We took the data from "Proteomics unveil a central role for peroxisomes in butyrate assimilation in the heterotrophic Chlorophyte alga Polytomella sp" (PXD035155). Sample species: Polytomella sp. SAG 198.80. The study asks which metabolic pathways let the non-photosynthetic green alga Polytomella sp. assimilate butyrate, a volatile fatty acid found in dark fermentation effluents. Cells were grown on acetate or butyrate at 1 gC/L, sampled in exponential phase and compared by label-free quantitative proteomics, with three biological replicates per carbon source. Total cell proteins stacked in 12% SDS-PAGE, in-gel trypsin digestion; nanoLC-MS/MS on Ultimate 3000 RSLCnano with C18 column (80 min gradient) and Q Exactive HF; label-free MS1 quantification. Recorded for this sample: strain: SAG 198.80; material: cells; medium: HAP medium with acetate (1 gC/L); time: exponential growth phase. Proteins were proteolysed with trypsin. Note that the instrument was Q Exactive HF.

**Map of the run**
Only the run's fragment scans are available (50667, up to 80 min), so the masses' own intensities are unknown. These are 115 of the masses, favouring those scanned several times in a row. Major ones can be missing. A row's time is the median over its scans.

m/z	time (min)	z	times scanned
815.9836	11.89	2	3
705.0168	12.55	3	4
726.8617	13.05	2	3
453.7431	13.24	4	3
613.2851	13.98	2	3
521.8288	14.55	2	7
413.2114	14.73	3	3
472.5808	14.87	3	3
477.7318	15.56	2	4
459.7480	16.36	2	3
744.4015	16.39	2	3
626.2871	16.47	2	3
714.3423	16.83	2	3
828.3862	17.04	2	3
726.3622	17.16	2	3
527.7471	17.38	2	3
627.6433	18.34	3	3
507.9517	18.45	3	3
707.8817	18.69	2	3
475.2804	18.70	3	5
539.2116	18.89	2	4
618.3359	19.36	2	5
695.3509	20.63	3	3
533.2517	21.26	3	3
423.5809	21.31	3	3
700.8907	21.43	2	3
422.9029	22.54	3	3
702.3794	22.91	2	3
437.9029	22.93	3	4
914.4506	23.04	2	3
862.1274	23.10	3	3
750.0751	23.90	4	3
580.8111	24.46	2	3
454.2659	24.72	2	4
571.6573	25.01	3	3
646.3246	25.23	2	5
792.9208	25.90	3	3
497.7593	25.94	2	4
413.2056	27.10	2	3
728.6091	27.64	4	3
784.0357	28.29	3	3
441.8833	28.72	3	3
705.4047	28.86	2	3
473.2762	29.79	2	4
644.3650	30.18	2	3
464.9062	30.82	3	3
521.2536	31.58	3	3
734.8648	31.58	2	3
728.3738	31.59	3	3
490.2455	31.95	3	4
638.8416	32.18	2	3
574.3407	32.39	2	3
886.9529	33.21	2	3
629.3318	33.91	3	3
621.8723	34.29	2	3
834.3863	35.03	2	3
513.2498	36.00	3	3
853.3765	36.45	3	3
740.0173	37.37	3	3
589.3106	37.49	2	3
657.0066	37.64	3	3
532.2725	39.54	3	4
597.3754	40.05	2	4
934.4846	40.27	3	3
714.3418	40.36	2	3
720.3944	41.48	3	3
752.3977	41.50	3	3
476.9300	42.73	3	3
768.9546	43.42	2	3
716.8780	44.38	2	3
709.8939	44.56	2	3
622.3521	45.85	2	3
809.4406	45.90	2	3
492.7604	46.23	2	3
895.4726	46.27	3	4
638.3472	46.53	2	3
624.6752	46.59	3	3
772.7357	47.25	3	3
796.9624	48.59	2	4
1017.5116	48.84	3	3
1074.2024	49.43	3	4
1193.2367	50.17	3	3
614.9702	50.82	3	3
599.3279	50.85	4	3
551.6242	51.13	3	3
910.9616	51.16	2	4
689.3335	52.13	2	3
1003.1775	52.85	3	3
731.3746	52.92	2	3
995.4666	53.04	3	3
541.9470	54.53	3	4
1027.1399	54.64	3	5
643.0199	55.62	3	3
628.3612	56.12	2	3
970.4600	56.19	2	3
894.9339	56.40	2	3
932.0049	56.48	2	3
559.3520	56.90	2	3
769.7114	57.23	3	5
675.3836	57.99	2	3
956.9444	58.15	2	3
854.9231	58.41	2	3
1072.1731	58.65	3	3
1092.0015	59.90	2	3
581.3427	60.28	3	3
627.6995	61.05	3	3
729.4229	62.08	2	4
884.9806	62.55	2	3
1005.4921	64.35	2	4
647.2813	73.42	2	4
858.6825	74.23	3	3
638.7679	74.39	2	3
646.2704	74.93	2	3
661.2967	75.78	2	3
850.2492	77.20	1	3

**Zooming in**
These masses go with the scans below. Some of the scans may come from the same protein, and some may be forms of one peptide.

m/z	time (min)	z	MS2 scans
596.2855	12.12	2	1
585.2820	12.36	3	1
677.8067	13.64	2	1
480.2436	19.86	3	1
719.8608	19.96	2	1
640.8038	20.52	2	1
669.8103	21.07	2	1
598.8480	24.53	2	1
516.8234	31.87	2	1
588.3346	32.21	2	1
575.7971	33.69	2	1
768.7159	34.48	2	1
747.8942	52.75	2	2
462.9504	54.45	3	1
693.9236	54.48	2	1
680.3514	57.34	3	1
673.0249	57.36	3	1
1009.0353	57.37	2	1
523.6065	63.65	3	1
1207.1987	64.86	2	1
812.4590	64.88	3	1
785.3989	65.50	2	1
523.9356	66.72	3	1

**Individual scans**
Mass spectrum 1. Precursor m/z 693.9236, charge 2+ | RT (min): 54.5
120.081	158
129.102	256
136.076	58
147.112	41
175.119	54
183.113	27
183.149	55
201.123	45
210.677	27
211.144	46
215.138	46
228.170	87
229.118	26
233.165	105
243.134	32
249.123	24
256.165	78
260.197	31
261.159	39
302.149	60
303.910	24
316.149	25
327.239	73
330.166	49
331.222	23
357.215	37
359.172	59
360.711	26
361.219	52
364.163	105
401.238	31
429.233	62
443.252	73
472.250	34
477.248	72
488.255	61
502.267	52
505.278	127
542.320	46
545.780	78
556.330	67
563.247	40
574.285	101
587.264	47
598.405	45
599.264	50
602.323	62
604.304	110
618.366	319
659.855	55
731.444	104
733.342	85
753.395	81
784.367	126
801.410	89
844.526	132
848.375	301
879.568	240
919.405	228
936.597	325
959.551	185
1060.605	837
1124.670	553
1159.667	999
Matches:
- VKVTDLILNMIK: secure
Fragment assignments: y1-H2O at 129.10; y1 at 147.11; int. VT-H2O at 183.11; int. VT at 201.12; b2-NH3 at 211.14; b2 at 228.17; int. DL at 229.12; y2 at 260.20; int. VTD at 316.15; b3 at 327.24; int. TDL at 330.17; int. LNM at 359.17; int. VTDL at 429.23; int. TDLI at 443.25; y4-NH3 at 488.26; y4 at 505.28; y5 at 618.37; y6 at 731.44; y7 at 844.53; y8 at 959.55; y9 at 1060.61; y10 at 1159.67
Probably mixed in: ELMPLFTDLTADEQDSVR [z=3] - y1 at 175.12; b2 at 243.13; y3 at 361.22; y5 at 604.30; y6 at 733.34; y7 at 848.38; y8 at 919.41

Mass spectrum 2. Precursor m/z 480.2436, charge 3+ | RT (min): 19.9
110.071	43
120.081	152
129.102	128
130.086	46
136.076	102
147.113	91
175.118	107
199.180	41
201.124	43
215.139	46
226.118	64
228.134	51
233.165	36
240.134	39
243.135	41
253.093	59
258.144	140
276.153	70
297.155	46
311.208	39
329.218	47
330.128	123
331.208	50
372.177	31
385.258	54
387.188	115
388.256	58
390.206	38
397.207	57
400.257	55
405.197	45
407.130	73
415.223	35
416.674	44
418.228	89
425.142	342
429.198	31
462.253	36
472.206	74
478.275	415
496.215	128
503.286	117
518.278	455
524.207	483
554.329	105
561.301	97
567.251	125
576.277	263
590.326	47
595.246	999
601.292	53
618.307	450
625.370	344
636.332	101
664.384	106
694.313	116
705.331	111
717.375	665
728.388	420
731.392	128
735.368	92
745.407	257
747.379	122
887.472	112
Matches:
- HDGDVAVQVLEEK: secure
Fragment assignments: Imm-H at 110.07; y1-H2O at 129.10; y1-NH3 at 130.09; y1 at 147.11; int. LE-CO at 215.14; int. VQ at 228.13; int. LE at 243.14; b2 at 253.09; y2-H2O at 258.14; y2 at 276.15; int. LEE at 372.18; y3-H2O at 387.19; y3 at 405.20; b4-H2O at 407.13; b4 at 425.14; a5 at 496.22; y4 at 518.28; b5 at 524.21; a6 at 567.25; b6 at 595.25; b7 at 694.31; y6-NH3 at 728.39; y6 at 745.41

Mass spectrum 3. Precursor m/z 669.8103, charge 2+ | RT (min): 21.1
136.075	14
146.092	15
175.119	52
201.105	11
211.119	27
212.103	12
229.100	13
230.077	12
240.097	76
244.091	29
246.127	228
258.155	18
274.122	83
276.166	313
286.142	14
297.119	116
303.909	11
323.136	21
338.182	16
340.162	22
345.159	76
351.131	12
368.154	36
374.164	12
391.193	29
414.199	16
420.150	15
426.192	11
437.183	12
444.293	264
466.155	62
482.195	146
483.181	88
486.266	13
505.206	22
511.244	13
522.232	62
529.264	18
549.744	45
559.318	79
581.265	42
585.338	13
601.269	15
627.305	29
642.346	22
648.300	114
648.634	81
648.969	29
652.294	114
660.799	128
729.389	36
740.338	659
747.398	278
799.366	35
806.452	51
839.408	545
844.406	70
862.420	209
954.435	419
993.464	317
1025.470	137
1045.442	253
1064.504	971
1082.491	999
Matches:
- QQGADVAFMDTR: secure
Fragment assignments: y1 at 175.12; b2-NH3 at 240.10; int. GAD at 244.09; y2-H2O at 258.16; y2 at 276.17; int. ADV at 286.14; b3-NH3 at 297.12; b4-NH3 at 368.15; y3-NH3 at 374.16; y3 at 391.19; b5-H2O at 482.20; b5-NH3 at 483.18; y4-NH3 at 505.21; y4 at 522.23; b6-H2O at 581.27; prec-H2O^2+ at 660.80; y6 at 740.34; b8-H2O at 799.37; y7 at 839.41; y8 at 954.44; y9 at 1025.47; b10-H2O at 1045.44; y10 at 1082.49

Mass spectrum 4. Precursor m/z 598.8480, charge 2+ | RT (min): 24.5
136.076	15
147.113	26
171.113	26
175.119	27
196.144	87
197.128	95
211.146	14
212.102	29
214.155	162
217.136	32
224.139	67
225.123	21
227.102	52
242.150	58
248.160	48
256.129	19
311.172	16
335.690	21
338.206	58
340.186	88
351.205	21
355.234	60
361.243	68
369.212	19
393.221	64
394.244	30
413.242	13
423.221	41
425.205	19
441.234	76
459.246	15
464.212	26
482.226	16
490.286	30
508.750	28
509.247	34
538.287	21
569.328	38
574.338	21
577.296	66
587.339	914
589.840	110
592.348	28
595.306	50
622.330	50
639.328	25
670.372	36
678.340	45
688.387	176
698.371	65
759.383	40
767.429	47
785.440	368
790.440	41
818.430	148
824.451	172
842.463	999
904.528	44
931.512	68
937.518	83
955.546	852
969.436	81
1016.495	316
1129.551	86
Matches:
- QLLGPTPELTK: secure
Fragment assignments: y1 at 147.11; int. LG at 171.11; a2 at 214.16; b2-H2O at 224.14; b2-NH3 at 225.12; int. PE at 227.10; b2 at 242.15; y2 at 248.16; int. GPT at 256.13; y6-H2O^2+ at 335.69; b3-NH3 at 338.21; int. PEL at 340.19; b3 at 355.23; y3 at 361.24; int. LGPT at 369.21; y7^2+ at 393.22; b4-H2O at 394.24; int. PTPE at 425.21; int. TPEL at 441.23; y4 at 490.29; int. PTPEL at 538.29; y5-H2O at 569.33; y5 at 587.34; prec-H2O^2+ at 589.84; b6-H2O at 592.35; y6-H2O at 670.37; y6 at 688.39; y7-H2O at 767.43; y7 at 785.44; y8-H2O at 824.45; y8 at 842.46; y9 at 955.55

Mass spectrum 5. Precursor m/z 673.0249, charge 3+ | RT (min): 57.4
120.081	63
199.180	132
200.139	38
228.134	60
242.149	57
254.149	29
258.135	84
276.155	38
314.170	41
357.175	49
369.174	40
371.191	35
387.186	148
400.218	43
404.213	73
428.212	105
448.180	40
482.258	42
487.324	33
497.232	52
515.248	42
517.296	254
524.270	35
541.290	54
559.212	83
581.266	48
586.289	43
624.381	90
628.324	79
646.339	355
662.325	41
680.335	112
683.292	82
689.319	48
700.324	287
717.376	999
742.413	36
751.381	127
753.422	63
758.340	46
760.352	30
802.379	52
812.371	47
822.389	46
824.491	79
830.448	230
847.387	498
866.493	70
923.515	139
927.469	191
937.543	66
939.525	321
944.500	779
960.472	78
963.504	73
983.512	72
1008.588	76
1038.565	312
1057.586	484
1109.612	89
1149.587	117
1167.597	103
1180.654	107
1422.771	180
Matches:
- ASLQDANFLINLAELQEK: secure
Fragment assignments: Imm-F at 120.08; int. IN-CO at 200.14; int. IN at 228.13; int. LQ at 242.15; b3-H2O at 254.15; y2 at 276.16; int. LAE at 314.17; int. LQD at 357.18; int. ELQ at 371.19; y3-NH3 at 387.19; b4 at 400.22; y3 at 404.21; int. LQDA at 428.21; int. DANF at 448.18; b5-H2O at 497.23; b5 at 515.25; y4 at 517.30; y5-H2O at 628.32; y5 at 646.34; b7-NH3 at 683.29; b7 at 700.32; y6 at 717.38; b8 at 847.39; y8-NH3 at 927.47; y8 at 944.50; b9 at 960.47; y9 at 1057.59
Probably mixed in: LIEDGLALLRDPSLAAVDTVHQVLK [z=4] - y4 at 487.32; y5 at 624.38; y7 at 824.49; y8 at 939.53

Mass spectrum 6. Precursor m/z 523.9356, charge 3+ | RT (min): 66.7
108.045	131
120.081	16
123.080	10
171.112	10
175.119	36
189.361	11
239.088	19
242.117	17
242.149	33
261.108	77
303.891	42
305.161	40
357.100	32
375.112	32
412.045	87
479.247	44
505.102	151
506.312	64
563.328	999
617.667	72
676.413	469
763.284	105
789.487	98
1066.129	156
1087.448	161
Matches:
- N(deam)GSDFSATILGALFR: probable
Fragment assignments: Imm-F at 120.08; int. LG at 171.11; y1 at 175.12; int. LGA at 242.15; y2-NH3 at 305.16; b4-H2O at 357.10; b4 at 375.11; y4 at 506.31; y5 at 563.33; y6 at 676.41; b8-H2O at 763.28; y7 at 789.49

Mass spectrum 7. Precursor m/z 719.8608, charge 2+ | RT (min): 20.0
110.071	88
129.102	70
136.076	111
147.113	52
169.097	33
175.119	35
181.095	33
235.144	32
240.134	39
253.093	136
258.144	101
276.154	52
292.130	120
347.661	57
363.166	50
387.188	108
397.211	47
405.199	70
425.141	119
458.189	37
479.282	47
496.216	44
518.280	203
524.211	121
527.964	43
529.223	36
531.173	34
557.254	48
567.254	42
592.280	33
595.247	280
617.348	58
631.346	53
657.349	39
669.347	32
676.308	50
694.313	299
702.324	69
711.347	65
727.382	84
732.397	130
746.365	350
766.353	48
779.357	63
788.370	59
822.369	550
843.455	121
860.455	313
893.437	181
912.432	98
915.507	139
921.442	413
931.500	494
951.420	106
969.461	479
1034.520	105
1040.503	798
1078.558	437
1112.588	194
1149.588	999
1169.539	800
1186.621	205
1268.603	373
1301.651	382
Same neutral mass as scan 2, in a different charge state and at about the same time. Shared peaks include scan 2's b4, b5, b6, b7, y1, y2, y3 and y4.
Matches:
- HDGDVAVQVLEEK: secure
Fragment assignments: Imm-H at 110.07; y1-H2O at 129.10; y1 at 147.11; b2 at 253.09; y2-H2O at 258.14; y2 at 276.15; b7^2+ at 347.66; y3-H2O at 387.19; y3 at 405.20; b4 at 425.14; a5 at 496.22; y4 at 518.28; b5 at 524.21; a6 at 567.25; b6 at 595.25; y5 at 617.35; b7-H2O at 676.31; b7 at 694.31; prec-NH3^2+ at 711.35; b8 at 822.37; y8 at 915.51; b9 at 921.44; b10 at 1034.52; y10-NH3 at 1112.59; y11 at 1186.62; y12 at 1301.65

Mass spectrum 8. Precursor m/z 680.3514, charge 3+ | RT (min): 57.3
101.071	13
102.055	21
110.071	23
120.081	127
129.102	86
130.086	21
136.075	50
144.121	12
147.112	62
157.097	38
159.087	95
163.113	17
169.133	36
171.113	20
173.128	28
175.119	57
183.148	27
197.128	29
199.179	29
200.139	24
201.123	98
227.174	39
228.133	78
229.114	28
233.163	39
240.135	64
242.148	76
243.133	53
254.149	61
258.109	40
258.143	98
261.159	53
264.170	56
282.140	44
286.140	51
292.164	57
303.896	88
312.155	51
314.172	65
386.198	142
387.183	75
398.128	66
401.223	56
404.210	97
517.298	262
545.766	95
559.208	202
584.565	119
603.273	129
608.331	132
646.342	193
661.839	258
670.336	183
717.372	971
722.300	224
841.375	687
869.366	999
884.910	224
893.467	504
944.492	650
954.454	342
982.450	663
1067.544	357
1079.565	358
Against scan 5, this peptide measures about 21.98 Da heavier. Recurring here: that scan's y3, y4, y5, y6 and y8. Moved by the same mass: scan 5's b7 to 722.30, b8 to 869.37, b9 to 982.45.
Matches:
- ASLQDANFLINLAELQEK and a sodium ion in place of a proton (+21.982 Da), position not fixed by the fragments: probable
Fragment assignments: Imm-Q at 101.07; Imm-E at 102.06; Imm-F at 120.08; y1-H2O at 129.10; y1-NH3 at 130.09; y1 at 147.11; int. SL-CO at 173.13; int. LI-CO at 199.18; int. IN-CO at 200.14; int. SL at 201.12; int. LI at 227.17; int. IN at 228.13; int. FL-CO at 233.16; int. LQ at 242.15; int. EL at 243.13; b3-H2O at 254.15; y2-H2O at 258.14; int. FL at 261.16; y3-H2O at 386.20; y3-NH3 at 387.18; y3 at 404.21; y4 at 517.30; y5 at 646.34; y6 at 717.37; b7 at 722.30; a8 at 841.38; b8 at 869.37; y8 at 944.49; a9 at 954.45; b9 at 982.45

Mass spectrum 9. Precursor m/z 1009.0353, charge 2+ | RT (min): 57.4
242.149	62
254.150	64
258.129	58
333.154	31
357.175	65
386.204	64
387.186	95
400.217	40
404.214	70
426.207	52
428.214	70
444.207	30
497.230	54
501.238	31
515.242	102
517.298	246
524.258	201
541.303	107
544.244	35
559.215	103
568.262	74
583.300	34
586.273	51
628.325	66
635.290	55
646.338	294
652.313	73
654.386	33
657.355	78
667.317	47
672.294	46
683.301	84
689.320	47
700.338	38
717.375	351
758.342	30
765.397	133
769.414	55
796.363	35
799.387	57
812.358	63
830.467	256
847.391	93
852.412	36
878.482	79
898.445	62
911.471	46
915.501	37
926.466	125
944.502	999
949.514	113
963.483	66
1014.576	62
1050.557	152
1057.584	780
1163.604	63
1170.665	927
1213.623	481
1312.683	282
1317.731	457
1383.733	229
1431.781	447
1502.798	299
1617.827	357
Same neutral mass as scan 5, at another charge and at about the same time. Recurring here: that scan's b5, b8, y3, y4, y5, y6, y8 and y9.
Matches:
- ASLQDANFLINLAELQEK: secure
Fragment assignments: int. LQ at 242.15; b3-H2O at 254.15; int. ANF at 333.15; int. LQD at 357.18; y3-H2O at 386.20; y3-NH3 at 387.19; b4 at 400.22; y3 at 404.21; int. LQDA at 428.21; int. SLQD at 444.21; b5-H2O at 497.23; b5 at 515.24; y4 at 517.30; b6-H2O at 568.26; b6 at 586.27; y5-H2O at 628.33; y5 at 646.34; b7-NH3 at 683.30; y6 at 717.38; y7 at 830.47; b8 at 847.39; y8 at 944.50; y9 at 1057.58; y10 at 1170.67; y11 at 1317.73; y12 at 1431.78; y13 at 1502.80; y14 at 1617.83

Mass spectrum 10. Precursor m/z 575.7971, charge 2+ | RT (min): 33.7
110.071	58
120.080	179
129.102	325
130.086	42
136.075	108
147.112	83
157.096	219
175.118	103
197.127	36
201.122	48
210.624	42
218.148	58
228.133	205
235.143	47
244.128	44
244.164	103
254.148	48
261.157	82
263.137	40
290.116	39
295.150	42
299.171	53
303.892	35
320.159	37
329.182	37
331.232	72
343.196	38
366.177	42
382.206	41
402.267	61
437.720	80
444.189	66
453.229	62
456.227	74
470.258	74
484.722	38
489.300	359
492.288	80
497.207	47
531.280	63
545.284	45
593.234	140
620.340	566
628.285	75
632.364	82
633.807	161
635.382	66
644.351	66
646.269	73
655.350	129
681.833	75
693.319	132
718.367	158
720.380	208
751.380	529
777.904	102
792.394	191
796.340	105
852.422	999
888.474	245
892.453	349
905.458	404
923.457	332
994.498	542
Matches:
- GVAATMMSALAK: secure
Fragment assignments: a2 at 129.10; y1-NH3 at 130.09; y1 at 147.11; b2 at 157.10; y2-NH3 at 201.12; y2 at 218.15; b3 at 228.13; int. AAT at 244.13; int. MSA at 290.12; b4 at 299.17; y3 at 331.23; int. VAAT at 343.20; b5-H2O at 382.21; y4 at 402.27; y9-H2O^2+ at 453.23; y5 at 489.30; y6 at 620.34; y7 at 751.38; y8 at 852.42; y9-H2O at 905.46; y9 at 923.46; y10 at 994.50

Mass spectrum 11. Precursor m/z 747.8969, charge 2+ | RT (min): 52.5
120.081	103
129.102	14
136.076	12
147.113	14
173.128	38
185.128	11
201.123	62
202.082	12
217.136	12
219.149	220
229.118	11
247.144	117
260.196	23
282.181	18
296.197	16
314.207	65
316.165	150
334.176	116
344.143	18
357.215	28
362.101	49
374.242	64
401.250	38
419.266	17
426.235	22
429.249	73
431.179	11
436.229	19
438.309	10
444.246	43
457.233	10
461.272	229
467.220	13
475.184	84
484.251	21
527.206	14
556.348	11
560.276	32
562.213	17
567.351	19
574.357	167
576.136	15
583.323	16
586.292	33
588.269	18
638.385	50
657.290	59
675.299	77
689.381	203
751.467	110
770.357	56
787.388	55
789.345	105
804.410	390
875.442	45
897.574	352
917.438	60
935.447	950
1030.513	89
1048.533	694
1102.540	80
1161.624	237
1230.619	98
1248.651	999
Matches:
- FVSLLMDDISNLK: secure
Fragment assignments: Imm-F at 120.08; y1-H2O at 129.10; y1 at 147.11; int. SL-CO at 173.13; int. SL at 201.12; int. SN at 202.08; a2 at 219.15; int. DI at 229.12; b2 at 247.14; y2 at 260.20; int. SLL-H2O at 296.20; int. SLL at 314.21; b3-H2O at 316.17; b3 at 334.18; int. DDI at 344.14; y3-NH3 at 357.22; int. MDD at 362.10; y3 at 374.24; b4-H2O at 429.25; int. DDIS at 431.18; y4-NH3 at 444.25; y4 at 461.27; int. LMDD at 475.18; y5-H2O at 556.35; y5 at 574.36; y6 at 689.38; y7-NH3 at 787.39; y7 at 804.41; y8-H2O at 917.44; y8 at 935.45; y9 at 1048.53; y10 at 1161.62; y11 at 1248.65

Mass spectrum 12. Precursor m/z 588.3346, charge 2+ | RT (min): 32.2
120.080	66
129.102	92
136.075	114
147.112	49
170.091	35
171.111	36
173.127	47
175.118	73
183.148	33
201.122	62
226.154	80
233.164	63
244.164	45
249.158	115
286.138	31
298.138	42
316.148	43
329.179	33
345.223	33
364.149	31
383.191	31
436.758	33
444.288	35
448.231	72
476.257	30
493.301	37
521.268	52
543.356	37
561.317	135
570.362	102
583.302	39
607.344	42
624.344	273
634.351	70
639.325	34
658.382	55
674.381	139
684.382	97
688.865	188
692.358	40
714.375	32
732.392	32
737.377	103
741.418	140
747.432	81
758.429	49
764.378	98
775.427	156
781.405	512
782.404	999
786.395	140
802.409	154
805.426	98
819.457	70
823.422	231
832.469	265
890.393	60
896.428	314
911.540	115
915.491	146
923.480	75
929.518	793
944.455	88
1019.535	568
Matches:
- VTDLILNM(ox)IK: probable
Fragment assignments: y1-H2O at 129.10; y1 at 147.11; a2 at 173.13; b2 at 201.12; b3-H2O at 298.14; b3 at 316.15; y4 at 521.27; y5 at 634.35; y6 at 747.43

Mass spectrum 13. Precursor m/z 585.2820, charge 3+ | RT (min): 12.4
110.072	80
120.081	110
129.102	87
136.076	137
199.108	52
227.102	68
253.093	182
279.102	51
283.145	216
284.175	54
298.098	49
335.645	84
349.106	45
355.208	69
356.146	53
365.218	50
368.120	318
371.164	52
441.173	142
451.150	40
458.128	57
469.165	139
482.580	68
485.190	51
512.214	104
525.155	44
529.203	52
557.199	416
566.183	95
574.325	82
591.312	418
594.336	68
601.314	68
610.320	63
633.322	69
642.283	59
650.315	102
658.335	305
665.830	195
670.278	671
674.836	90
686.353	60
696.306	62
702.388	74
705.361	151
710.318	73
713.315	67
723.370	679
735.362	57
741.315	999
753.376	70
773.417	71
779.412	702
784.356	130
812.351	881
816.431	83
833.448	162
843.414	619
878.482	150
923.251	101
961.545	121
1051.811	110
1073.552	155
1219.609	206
Matches:
- HC(cam)C(cam)VLAAVGQGM(ox)VAHK: secure
Fragment assignments: Imm-H at 110.07; y1-H2O at 129.10; b4^2+ at 279.10; y2 at 284.18; b2 at 298.10; b5^2+ at 335.65; y3 at 355.21; b6^2+ at 371.16; b3 at 458.13; a4 at 529.20; b4 at 557.20; y6-CH4SO at 594.34; y5 at 601.31; a5 at 642.28; y6 at 658.34; b5 at 670.28; b6 at 741.32; y8-CH4SO at 779.41; a7 at 784.36; b7 at 812.35; y8 at 843.41; y9-CH4SO at 878.48
Probably mixed in: FYPEEEKNKPEFAK [z=3] - y3 at 365.22; y5 at 591.31; y7 at 833.45; y8 at 961.55

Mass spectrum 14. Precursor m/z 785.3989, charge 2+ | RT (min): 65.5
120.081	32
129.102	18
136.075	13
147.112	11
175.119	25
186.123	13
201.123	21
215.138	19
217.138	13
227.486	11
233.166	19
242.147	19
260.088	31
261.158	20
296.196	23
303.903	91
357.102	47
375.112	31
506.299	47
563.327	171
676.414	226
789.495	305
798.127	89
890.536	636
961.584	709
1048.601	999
Same neutral mass as scan 6, in a different charge state. The peaks in common include scan 6's b4, y1, y4, y5, y6 and y7.
Matches:
- N(deam)GSDFSATILGALFR: probable
Fragment assignments: Imm-F at 120.08; y1 at 175.12; int. TI at 215.14; int. LF-CO at 233.17; int. LGA at 242.15; b3 at 260.09; int. LF at 261.16; b4-H2O at 357.10; b4 at 375.11; y4 at 506.30; y5 at 563.33; y6 at 676.41; y7 at 789.50; y8 at 890.54; y9 at 961.58; y10 at 1048.60

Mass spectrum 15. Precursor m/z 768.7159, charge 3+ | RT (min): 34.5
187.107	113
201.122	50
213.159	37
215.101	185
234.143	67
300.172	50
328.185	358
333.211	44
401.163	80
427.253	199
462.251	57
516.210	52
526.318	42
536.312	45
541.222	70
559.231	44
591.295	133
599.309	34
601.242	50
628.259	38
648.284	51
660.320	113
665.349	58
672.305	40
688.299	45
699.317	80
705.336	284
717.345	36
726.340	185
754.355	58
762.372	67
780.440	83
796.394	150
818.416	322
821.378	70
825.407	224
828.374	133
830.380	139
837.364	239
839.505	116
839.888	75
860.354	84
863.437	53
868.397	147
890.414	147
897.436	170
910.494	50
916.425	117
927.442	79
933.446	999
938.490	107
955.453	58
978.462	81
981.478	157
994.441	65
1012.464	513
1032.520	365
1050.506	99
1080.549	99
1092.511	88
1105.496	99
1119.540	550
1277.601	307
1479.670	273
Matches:
- DVLVVTPTSDGTSVDLNEEVSK: secure
Fragment assignments: a2 at 187.11; int. VT at 201.12; int. VL at 213.16; b2 at 215.10; y2 at 234.14; b3 at 328.19; y3 at 333.21; int. PTSD at 401.16; b4 at 427.25; y4 at 462.25; b5 at 526.32; int. PTSDGT at 559.23; y5 at 591.30; y6 at 705.34; y7 at 818.42; y16-H2O^2+ at 830.38; y8-NH3 at 916.43; y8 at 933.45; y9 at 1032.52; y10 at 1119.54; y12 at 1277.60; y14 at 1479.67

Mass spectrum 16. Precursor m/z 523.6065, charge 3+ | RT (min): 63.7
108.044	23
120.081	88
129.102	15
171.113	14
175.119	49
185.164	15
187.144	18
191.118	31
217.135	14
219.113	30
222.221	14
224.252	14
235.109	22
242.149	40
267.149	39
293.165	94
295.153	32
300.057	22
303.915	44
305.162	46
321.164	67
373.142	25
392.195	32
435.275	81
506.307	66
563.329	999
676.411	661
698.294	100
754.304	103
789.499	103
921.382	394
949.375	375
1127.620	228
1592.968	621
Relative to scan 14, the neutral mass is about 0.99 Da lighter. Recurring here: that scan's y1, y4, y5, y6 and y7.
Matches:
- NGSDFSATILGALFR: probable
Fragment assignments: Imm-F at 120.08; int. LG at 171.11; y1 at 175.12; int. FS at 235.11; int. LGA at 242.15; y2-NH3 at 305.16; y3 at 435.28; y4 at 506.31; y5 at 563.33; y6 at 676.41; y7 at 789.50

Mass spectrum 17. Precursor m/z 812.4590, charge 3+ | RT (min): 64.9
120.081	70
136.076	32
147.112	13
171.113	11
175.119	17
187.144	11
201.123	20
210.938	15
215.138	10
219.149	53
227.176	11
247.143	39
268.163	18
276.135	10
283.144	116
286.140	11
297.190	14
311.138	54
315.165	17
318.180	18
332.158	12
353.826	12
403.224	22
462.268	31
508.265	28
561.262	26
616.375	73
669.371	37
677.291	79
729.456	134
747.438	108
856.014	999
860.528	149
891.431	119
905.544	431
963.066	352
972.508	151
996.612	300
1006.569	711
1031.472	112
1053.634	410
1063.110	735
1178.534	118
Matches: unknown

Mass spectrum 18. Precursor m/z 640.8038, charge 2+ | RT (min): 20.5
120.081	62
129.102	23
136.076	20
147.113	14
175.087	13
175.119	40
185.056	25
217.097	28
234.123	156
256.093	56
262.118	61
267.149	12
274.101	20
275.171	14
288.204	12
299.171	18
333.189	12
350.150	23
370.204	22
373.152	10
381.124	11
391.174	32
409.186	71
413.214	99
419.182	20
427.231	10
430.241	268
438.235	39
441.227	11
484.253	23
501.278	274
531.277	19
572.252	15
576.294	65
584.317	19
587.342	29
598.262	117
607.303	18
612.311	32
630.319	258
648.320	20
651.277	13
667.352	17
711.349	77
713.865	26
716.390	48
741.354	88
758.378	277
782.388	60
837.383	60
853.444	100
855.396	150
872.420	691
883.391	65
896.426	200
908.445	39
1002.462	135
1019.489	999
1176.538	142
Matches:
- NFFNQEAPGTR: secure
Fragment assignments: Imm-F at 120.08; y1 at 175.12; a2 at 234.12; b2 at 262.12; y3 at 333.19; b3-H2O at 391.17; b3 at 409.19; y4-NH3 at 413.21; y4 at 430.24; y5-NH3 at 484.25; y5 at 501.28; y6-H2O at 612.31; y6 at 630.32; y7-NH3 at 741.35; y7 at 758.38; y8-NH3 at 855.40; y8 at 872.42; y9-NH3 at 1002.46; y9 at 1019.49

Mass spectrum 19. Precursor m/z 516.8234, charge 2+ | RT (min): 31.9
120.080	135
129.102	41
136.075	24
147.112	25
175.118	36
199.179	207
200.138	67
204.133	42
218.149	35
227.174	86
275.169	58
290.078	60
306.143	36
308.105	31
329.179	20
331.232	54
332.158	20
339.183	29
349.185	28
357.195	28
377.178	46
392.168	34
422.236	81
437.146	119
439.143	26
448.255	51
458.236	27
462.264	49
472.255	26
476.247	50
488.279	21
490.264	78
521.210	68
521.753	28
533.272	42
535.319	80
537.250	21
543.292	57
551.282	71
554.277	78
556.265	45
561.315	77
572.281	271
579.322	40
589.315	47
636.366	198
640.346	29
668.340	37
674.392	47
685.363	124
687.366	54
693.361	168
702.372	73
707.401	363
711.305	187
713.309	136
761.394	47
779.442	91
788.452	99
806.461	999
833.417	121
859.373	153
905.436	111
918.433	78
Matches:
- LIVATGFIAK: secure
Fragment assignments: Imm-F at 120.08; y1-H2O at 129.10; y1 at 147.11; a2 at 199.18; y2-H2O at 200.14; y2 at 218.15; b2 at 227.17; int. TGF at 306.14; int. VATG at 329.18; y3 at 331.23; int. ATGF at 377.18; y5 at 535.32; y6 at 636.37; y7 at 707.40; y8-H2O at 788.45; y8 at 806.46

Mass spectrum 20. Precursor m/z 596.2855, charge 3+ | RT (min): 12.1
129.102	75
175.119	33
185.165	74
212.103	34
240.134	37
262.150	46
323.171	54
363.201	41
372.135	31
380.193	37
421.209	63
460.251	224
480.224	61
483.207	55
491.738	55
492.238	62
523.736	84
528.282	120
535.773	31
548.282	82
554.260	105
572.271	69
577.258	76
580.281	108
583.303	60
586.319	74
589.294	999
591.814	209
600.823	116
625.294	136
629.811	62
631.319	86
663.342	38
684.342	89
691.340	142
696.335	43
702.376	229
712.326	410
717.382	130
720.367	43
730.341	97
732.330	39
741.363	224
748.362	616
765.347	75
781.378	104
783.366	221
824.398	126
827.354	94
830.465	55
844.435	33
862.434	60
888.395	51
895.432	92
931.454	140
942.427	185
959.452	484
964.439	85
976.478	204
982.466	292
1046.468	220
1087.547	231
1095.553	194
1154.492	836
Matches:
- GPNC(cam)VVLSAM(ox)GSHPTSR with an M+1 precursor: probable
Fragment assignments: y1 at 175.12; y2 at 262.15; y3 at 363.20; int. PNC(cam) at 372.14; y4 at 460.25; y9^2+ at 480.22; y10-CH4SO^2+ at 491.74; y10-CH4SO^2+ isotope at 492.24; y10^2+ at 523.74; y11-CH4SO^2+ at 548.28; y11^2+ at 580.28; y12^2+ at 629.81; y6 at 684.34; b14^2+ at 712.33; y7 at 741.36; y8-CH4SO at 824.40; y8 at 888.40; y9-CH4SO at 895.43; y10-CH4SO at 982.47; y10 at 1046.47; y11-CH4SO at 1095.55

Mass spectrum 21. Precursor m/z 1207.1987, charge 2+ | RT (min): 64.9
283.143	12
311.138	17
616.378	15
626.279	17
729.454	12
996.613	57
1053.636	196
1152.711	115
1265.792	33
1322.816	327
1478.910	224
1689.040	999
Matches:
- FYLSDVPIGVGIVGPGLIGGTLIR: probable
Fragment assignments: a2 at 283.14; b2 at 311.14; y6 at 616.38; b5 at 626.28; y7 at 729.45; y10 at 996.61; y11 at 1053.64; y12 at 1152.71; y13 at 1265.79; y14 at 1322.82; y16 at 1478.91; y18 at 1689.04

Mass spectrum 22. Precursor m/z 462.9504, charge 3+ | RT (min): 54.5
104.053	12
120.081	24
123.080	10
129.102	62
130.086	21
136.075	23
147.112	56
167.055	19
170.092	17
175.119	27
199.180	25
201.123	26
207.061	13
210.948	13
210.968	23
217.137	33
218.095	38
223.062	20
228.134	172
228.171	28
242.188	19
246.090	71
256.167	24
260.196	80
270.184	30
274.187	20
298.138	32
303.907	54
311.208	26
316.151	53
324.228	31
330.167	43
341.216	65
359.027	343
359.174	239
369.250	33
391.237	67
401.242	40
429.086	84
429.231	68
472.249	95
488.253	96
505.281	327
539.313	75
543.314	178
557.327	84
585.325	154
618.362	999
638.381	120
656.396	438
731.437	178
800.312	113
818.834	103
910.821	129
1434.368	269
The same neutral mass as scan 1, at another charge and at about the same time. Recurring here: scan 1's b2, y1, y2, y4 and y5.
Matches:
- VKVTDLILNMIK: secure
Fragment assignments: Imm-M at 104.05; y1-H2O at 129.10; y1-NH3 at 130.09; y1 at 147.11; int. VT at 201.12; int. NM-CO at 218.10; int. LN at 228.13; b2 at 228.17; y2-H2O at 242.19; int. NM at 246.09; y2 at 260.20; int. VTD-H2O at 298.14; int. VTD at 316.15; int. TDL at 330.17; int. ILN at 341.22; int. LNM at 359.17; y3 at 391.24; int. VTDL at 429.23; y4-NH3 at 488.25; y4 at 505.28; b5 at 543.31; y5 at 618.36; b6-H2O at 638.38; b6 at 656.40

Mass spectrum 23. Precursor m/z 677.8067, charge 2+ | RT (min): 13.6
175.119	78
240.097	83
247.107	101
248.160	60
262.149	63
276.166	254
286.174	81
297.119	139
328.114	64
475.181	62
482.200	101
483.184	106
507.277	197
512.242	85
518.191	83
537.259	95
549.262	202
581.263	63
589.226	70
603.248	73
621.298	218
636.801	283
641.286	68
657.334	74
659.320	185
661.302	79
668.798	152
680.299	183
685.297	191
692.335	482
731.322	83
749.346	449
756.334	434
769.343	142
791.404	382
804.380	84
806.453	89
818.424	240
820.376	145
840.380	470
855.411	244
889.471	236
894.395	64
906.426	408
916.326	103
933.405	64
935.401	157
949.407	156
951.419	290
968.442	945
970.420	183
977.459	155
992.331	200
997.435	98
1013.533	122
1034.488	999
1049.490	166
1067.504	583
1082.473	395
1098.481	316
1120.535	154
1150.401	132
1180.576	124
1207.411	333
Relative to scan 3, the neutral mass is about 15.99 Da heavier. The peaks in common include that scan's y1 and y2. Moved by the same mass: that scan's y6 to 756.33, y8 to 970.42, y10 to 1098.48.
Matches:
- QQGADVAFM(ox)DTR: secure
Fragment assignments: y1 at 175.12; b2-NH3 at 240.10; y2 at 276.17; b3-NH3 at 297.12; b5-H2O at 482.20; b5-NH3 at 483.18; b6-H2O at 581.26; y5-CH4SO at 621.30; prec-H2O^2+ at 668.80; y5 at 685.30; y6-CH4SO at 692.34; y6 at 756.33; y7-CH4SO at 791.40; y8-CH4SO at 906.43; y8 at 970.42; y10-CH4SO at 1034.49; y10 at 1098.48

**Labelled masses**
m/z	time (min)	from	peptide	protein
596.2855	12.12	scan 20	GPNC(cam)VVLSAM(ox)GSHPTSR with an M+1 precursor	ACT domain-containing protein (A0A7S0V0Y4)
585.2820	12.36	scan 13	HC(cam)C(cam)VLAAVGQGM(ox)VAHK	ACT domain-containing protein (A0A7S0V0Y4)
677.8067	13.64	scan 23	QQGADVAFM(ox)DTR	ACT domain-containing protein (A0A7S0V0Y4)
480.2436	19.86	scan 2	HDGDVAVQVLEEK	ACT domain-containing protein (A0A7S0V0Y4)
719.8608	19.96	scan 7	HDGDVAVQVLEEK	ACT domain-containing protein (A0A7S0V0Y4)
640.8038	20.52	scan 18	NFFNQEAPGTR	ACT domain-containing protein (A0A7S0V0Y4)
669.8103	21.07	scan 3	QQGADVAFMDTR	ACT domain-containing protein (A0A7S0V0Y4)
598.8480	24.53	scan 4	QLLGPTPELTK	ACT domain-containing protein (A0A7S0V0Y4)
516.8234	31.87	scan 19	LIVATGFIAK	ACT domain-containing protein (A0A7S0V0Y4)
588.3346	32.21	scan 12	VTDLILNM(ox)IK	ACT domain-containing protein (A0A7S0V0Y4)
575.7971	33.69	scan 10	GVAATMMSALAK	ACT domain-containing protein (A0A7S0V0Y4)
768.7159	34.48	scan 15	DVLVVTPTSDGTSVDLNEEVSK	ACT domain-containing protein (A0A7S0V0Y4)
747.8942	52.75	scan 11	FVSLLMDDISNLK	ACT domain-containing protein (A0A7S0V0Y4)
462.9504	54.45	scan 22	VKVTDLILNMIK	ACT domain-containing protein (A0A7S0V0Y4)
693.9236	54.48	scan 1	VKVTDLILNMIK	ACT domain-containing protein (A0A7S0V0Y4)
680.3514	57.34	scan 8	ASLQDANFLINLAELQEK plus a sodium ion in place of a proton (+21.982 Da), site not determined	ACT domain-containing protein (A0A7S0V0Y4)
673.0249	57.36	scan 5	ASLQDANFLINLAELQEK	ACT domain-containing protein (A0A7S0V0Y4)
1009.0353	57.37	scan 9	ASLQDANFLINLAELQEK	ACT domain-containing protein (A0A7S0V0Y4)
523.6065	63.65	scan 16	NGSDFSATILGALFR	ACT domain-containing protein (A0A7S0V0Y4)
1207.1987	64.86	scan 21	FYLSDVPIGVGIVGPGLIGGTLIR	ACT domain-containing protein (A0A7S0V0Y4)
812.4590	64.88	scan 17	not assigned	-
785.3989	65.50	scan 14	N(deam)GSDFSATILGALFR	ACT domain-containing protein (A0A7S0V0Y4)
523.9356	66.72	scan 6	N(deam)GSDFSATILGALFR	ACT domain-containing protein (A0A7S0V0Y4)

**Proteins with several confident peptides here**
- Scans 1, 2, 3, 4, 5, 6, 7, 8, 9, 10, 11, 12, 13, 14, 15, 16, 18, 19, 20, 21, 22 and 23: 15 peptides of ACT domain-containing protein (PPAR00522_LOCUS12570, A0A7S0V0Y4, Polytomella parva). These scans cover residues 115-143, 145-162, 169-192, 230-263, 278-287, 299-313, 378-388, 464-476, 494-521 and 558-581 of its 922 residues.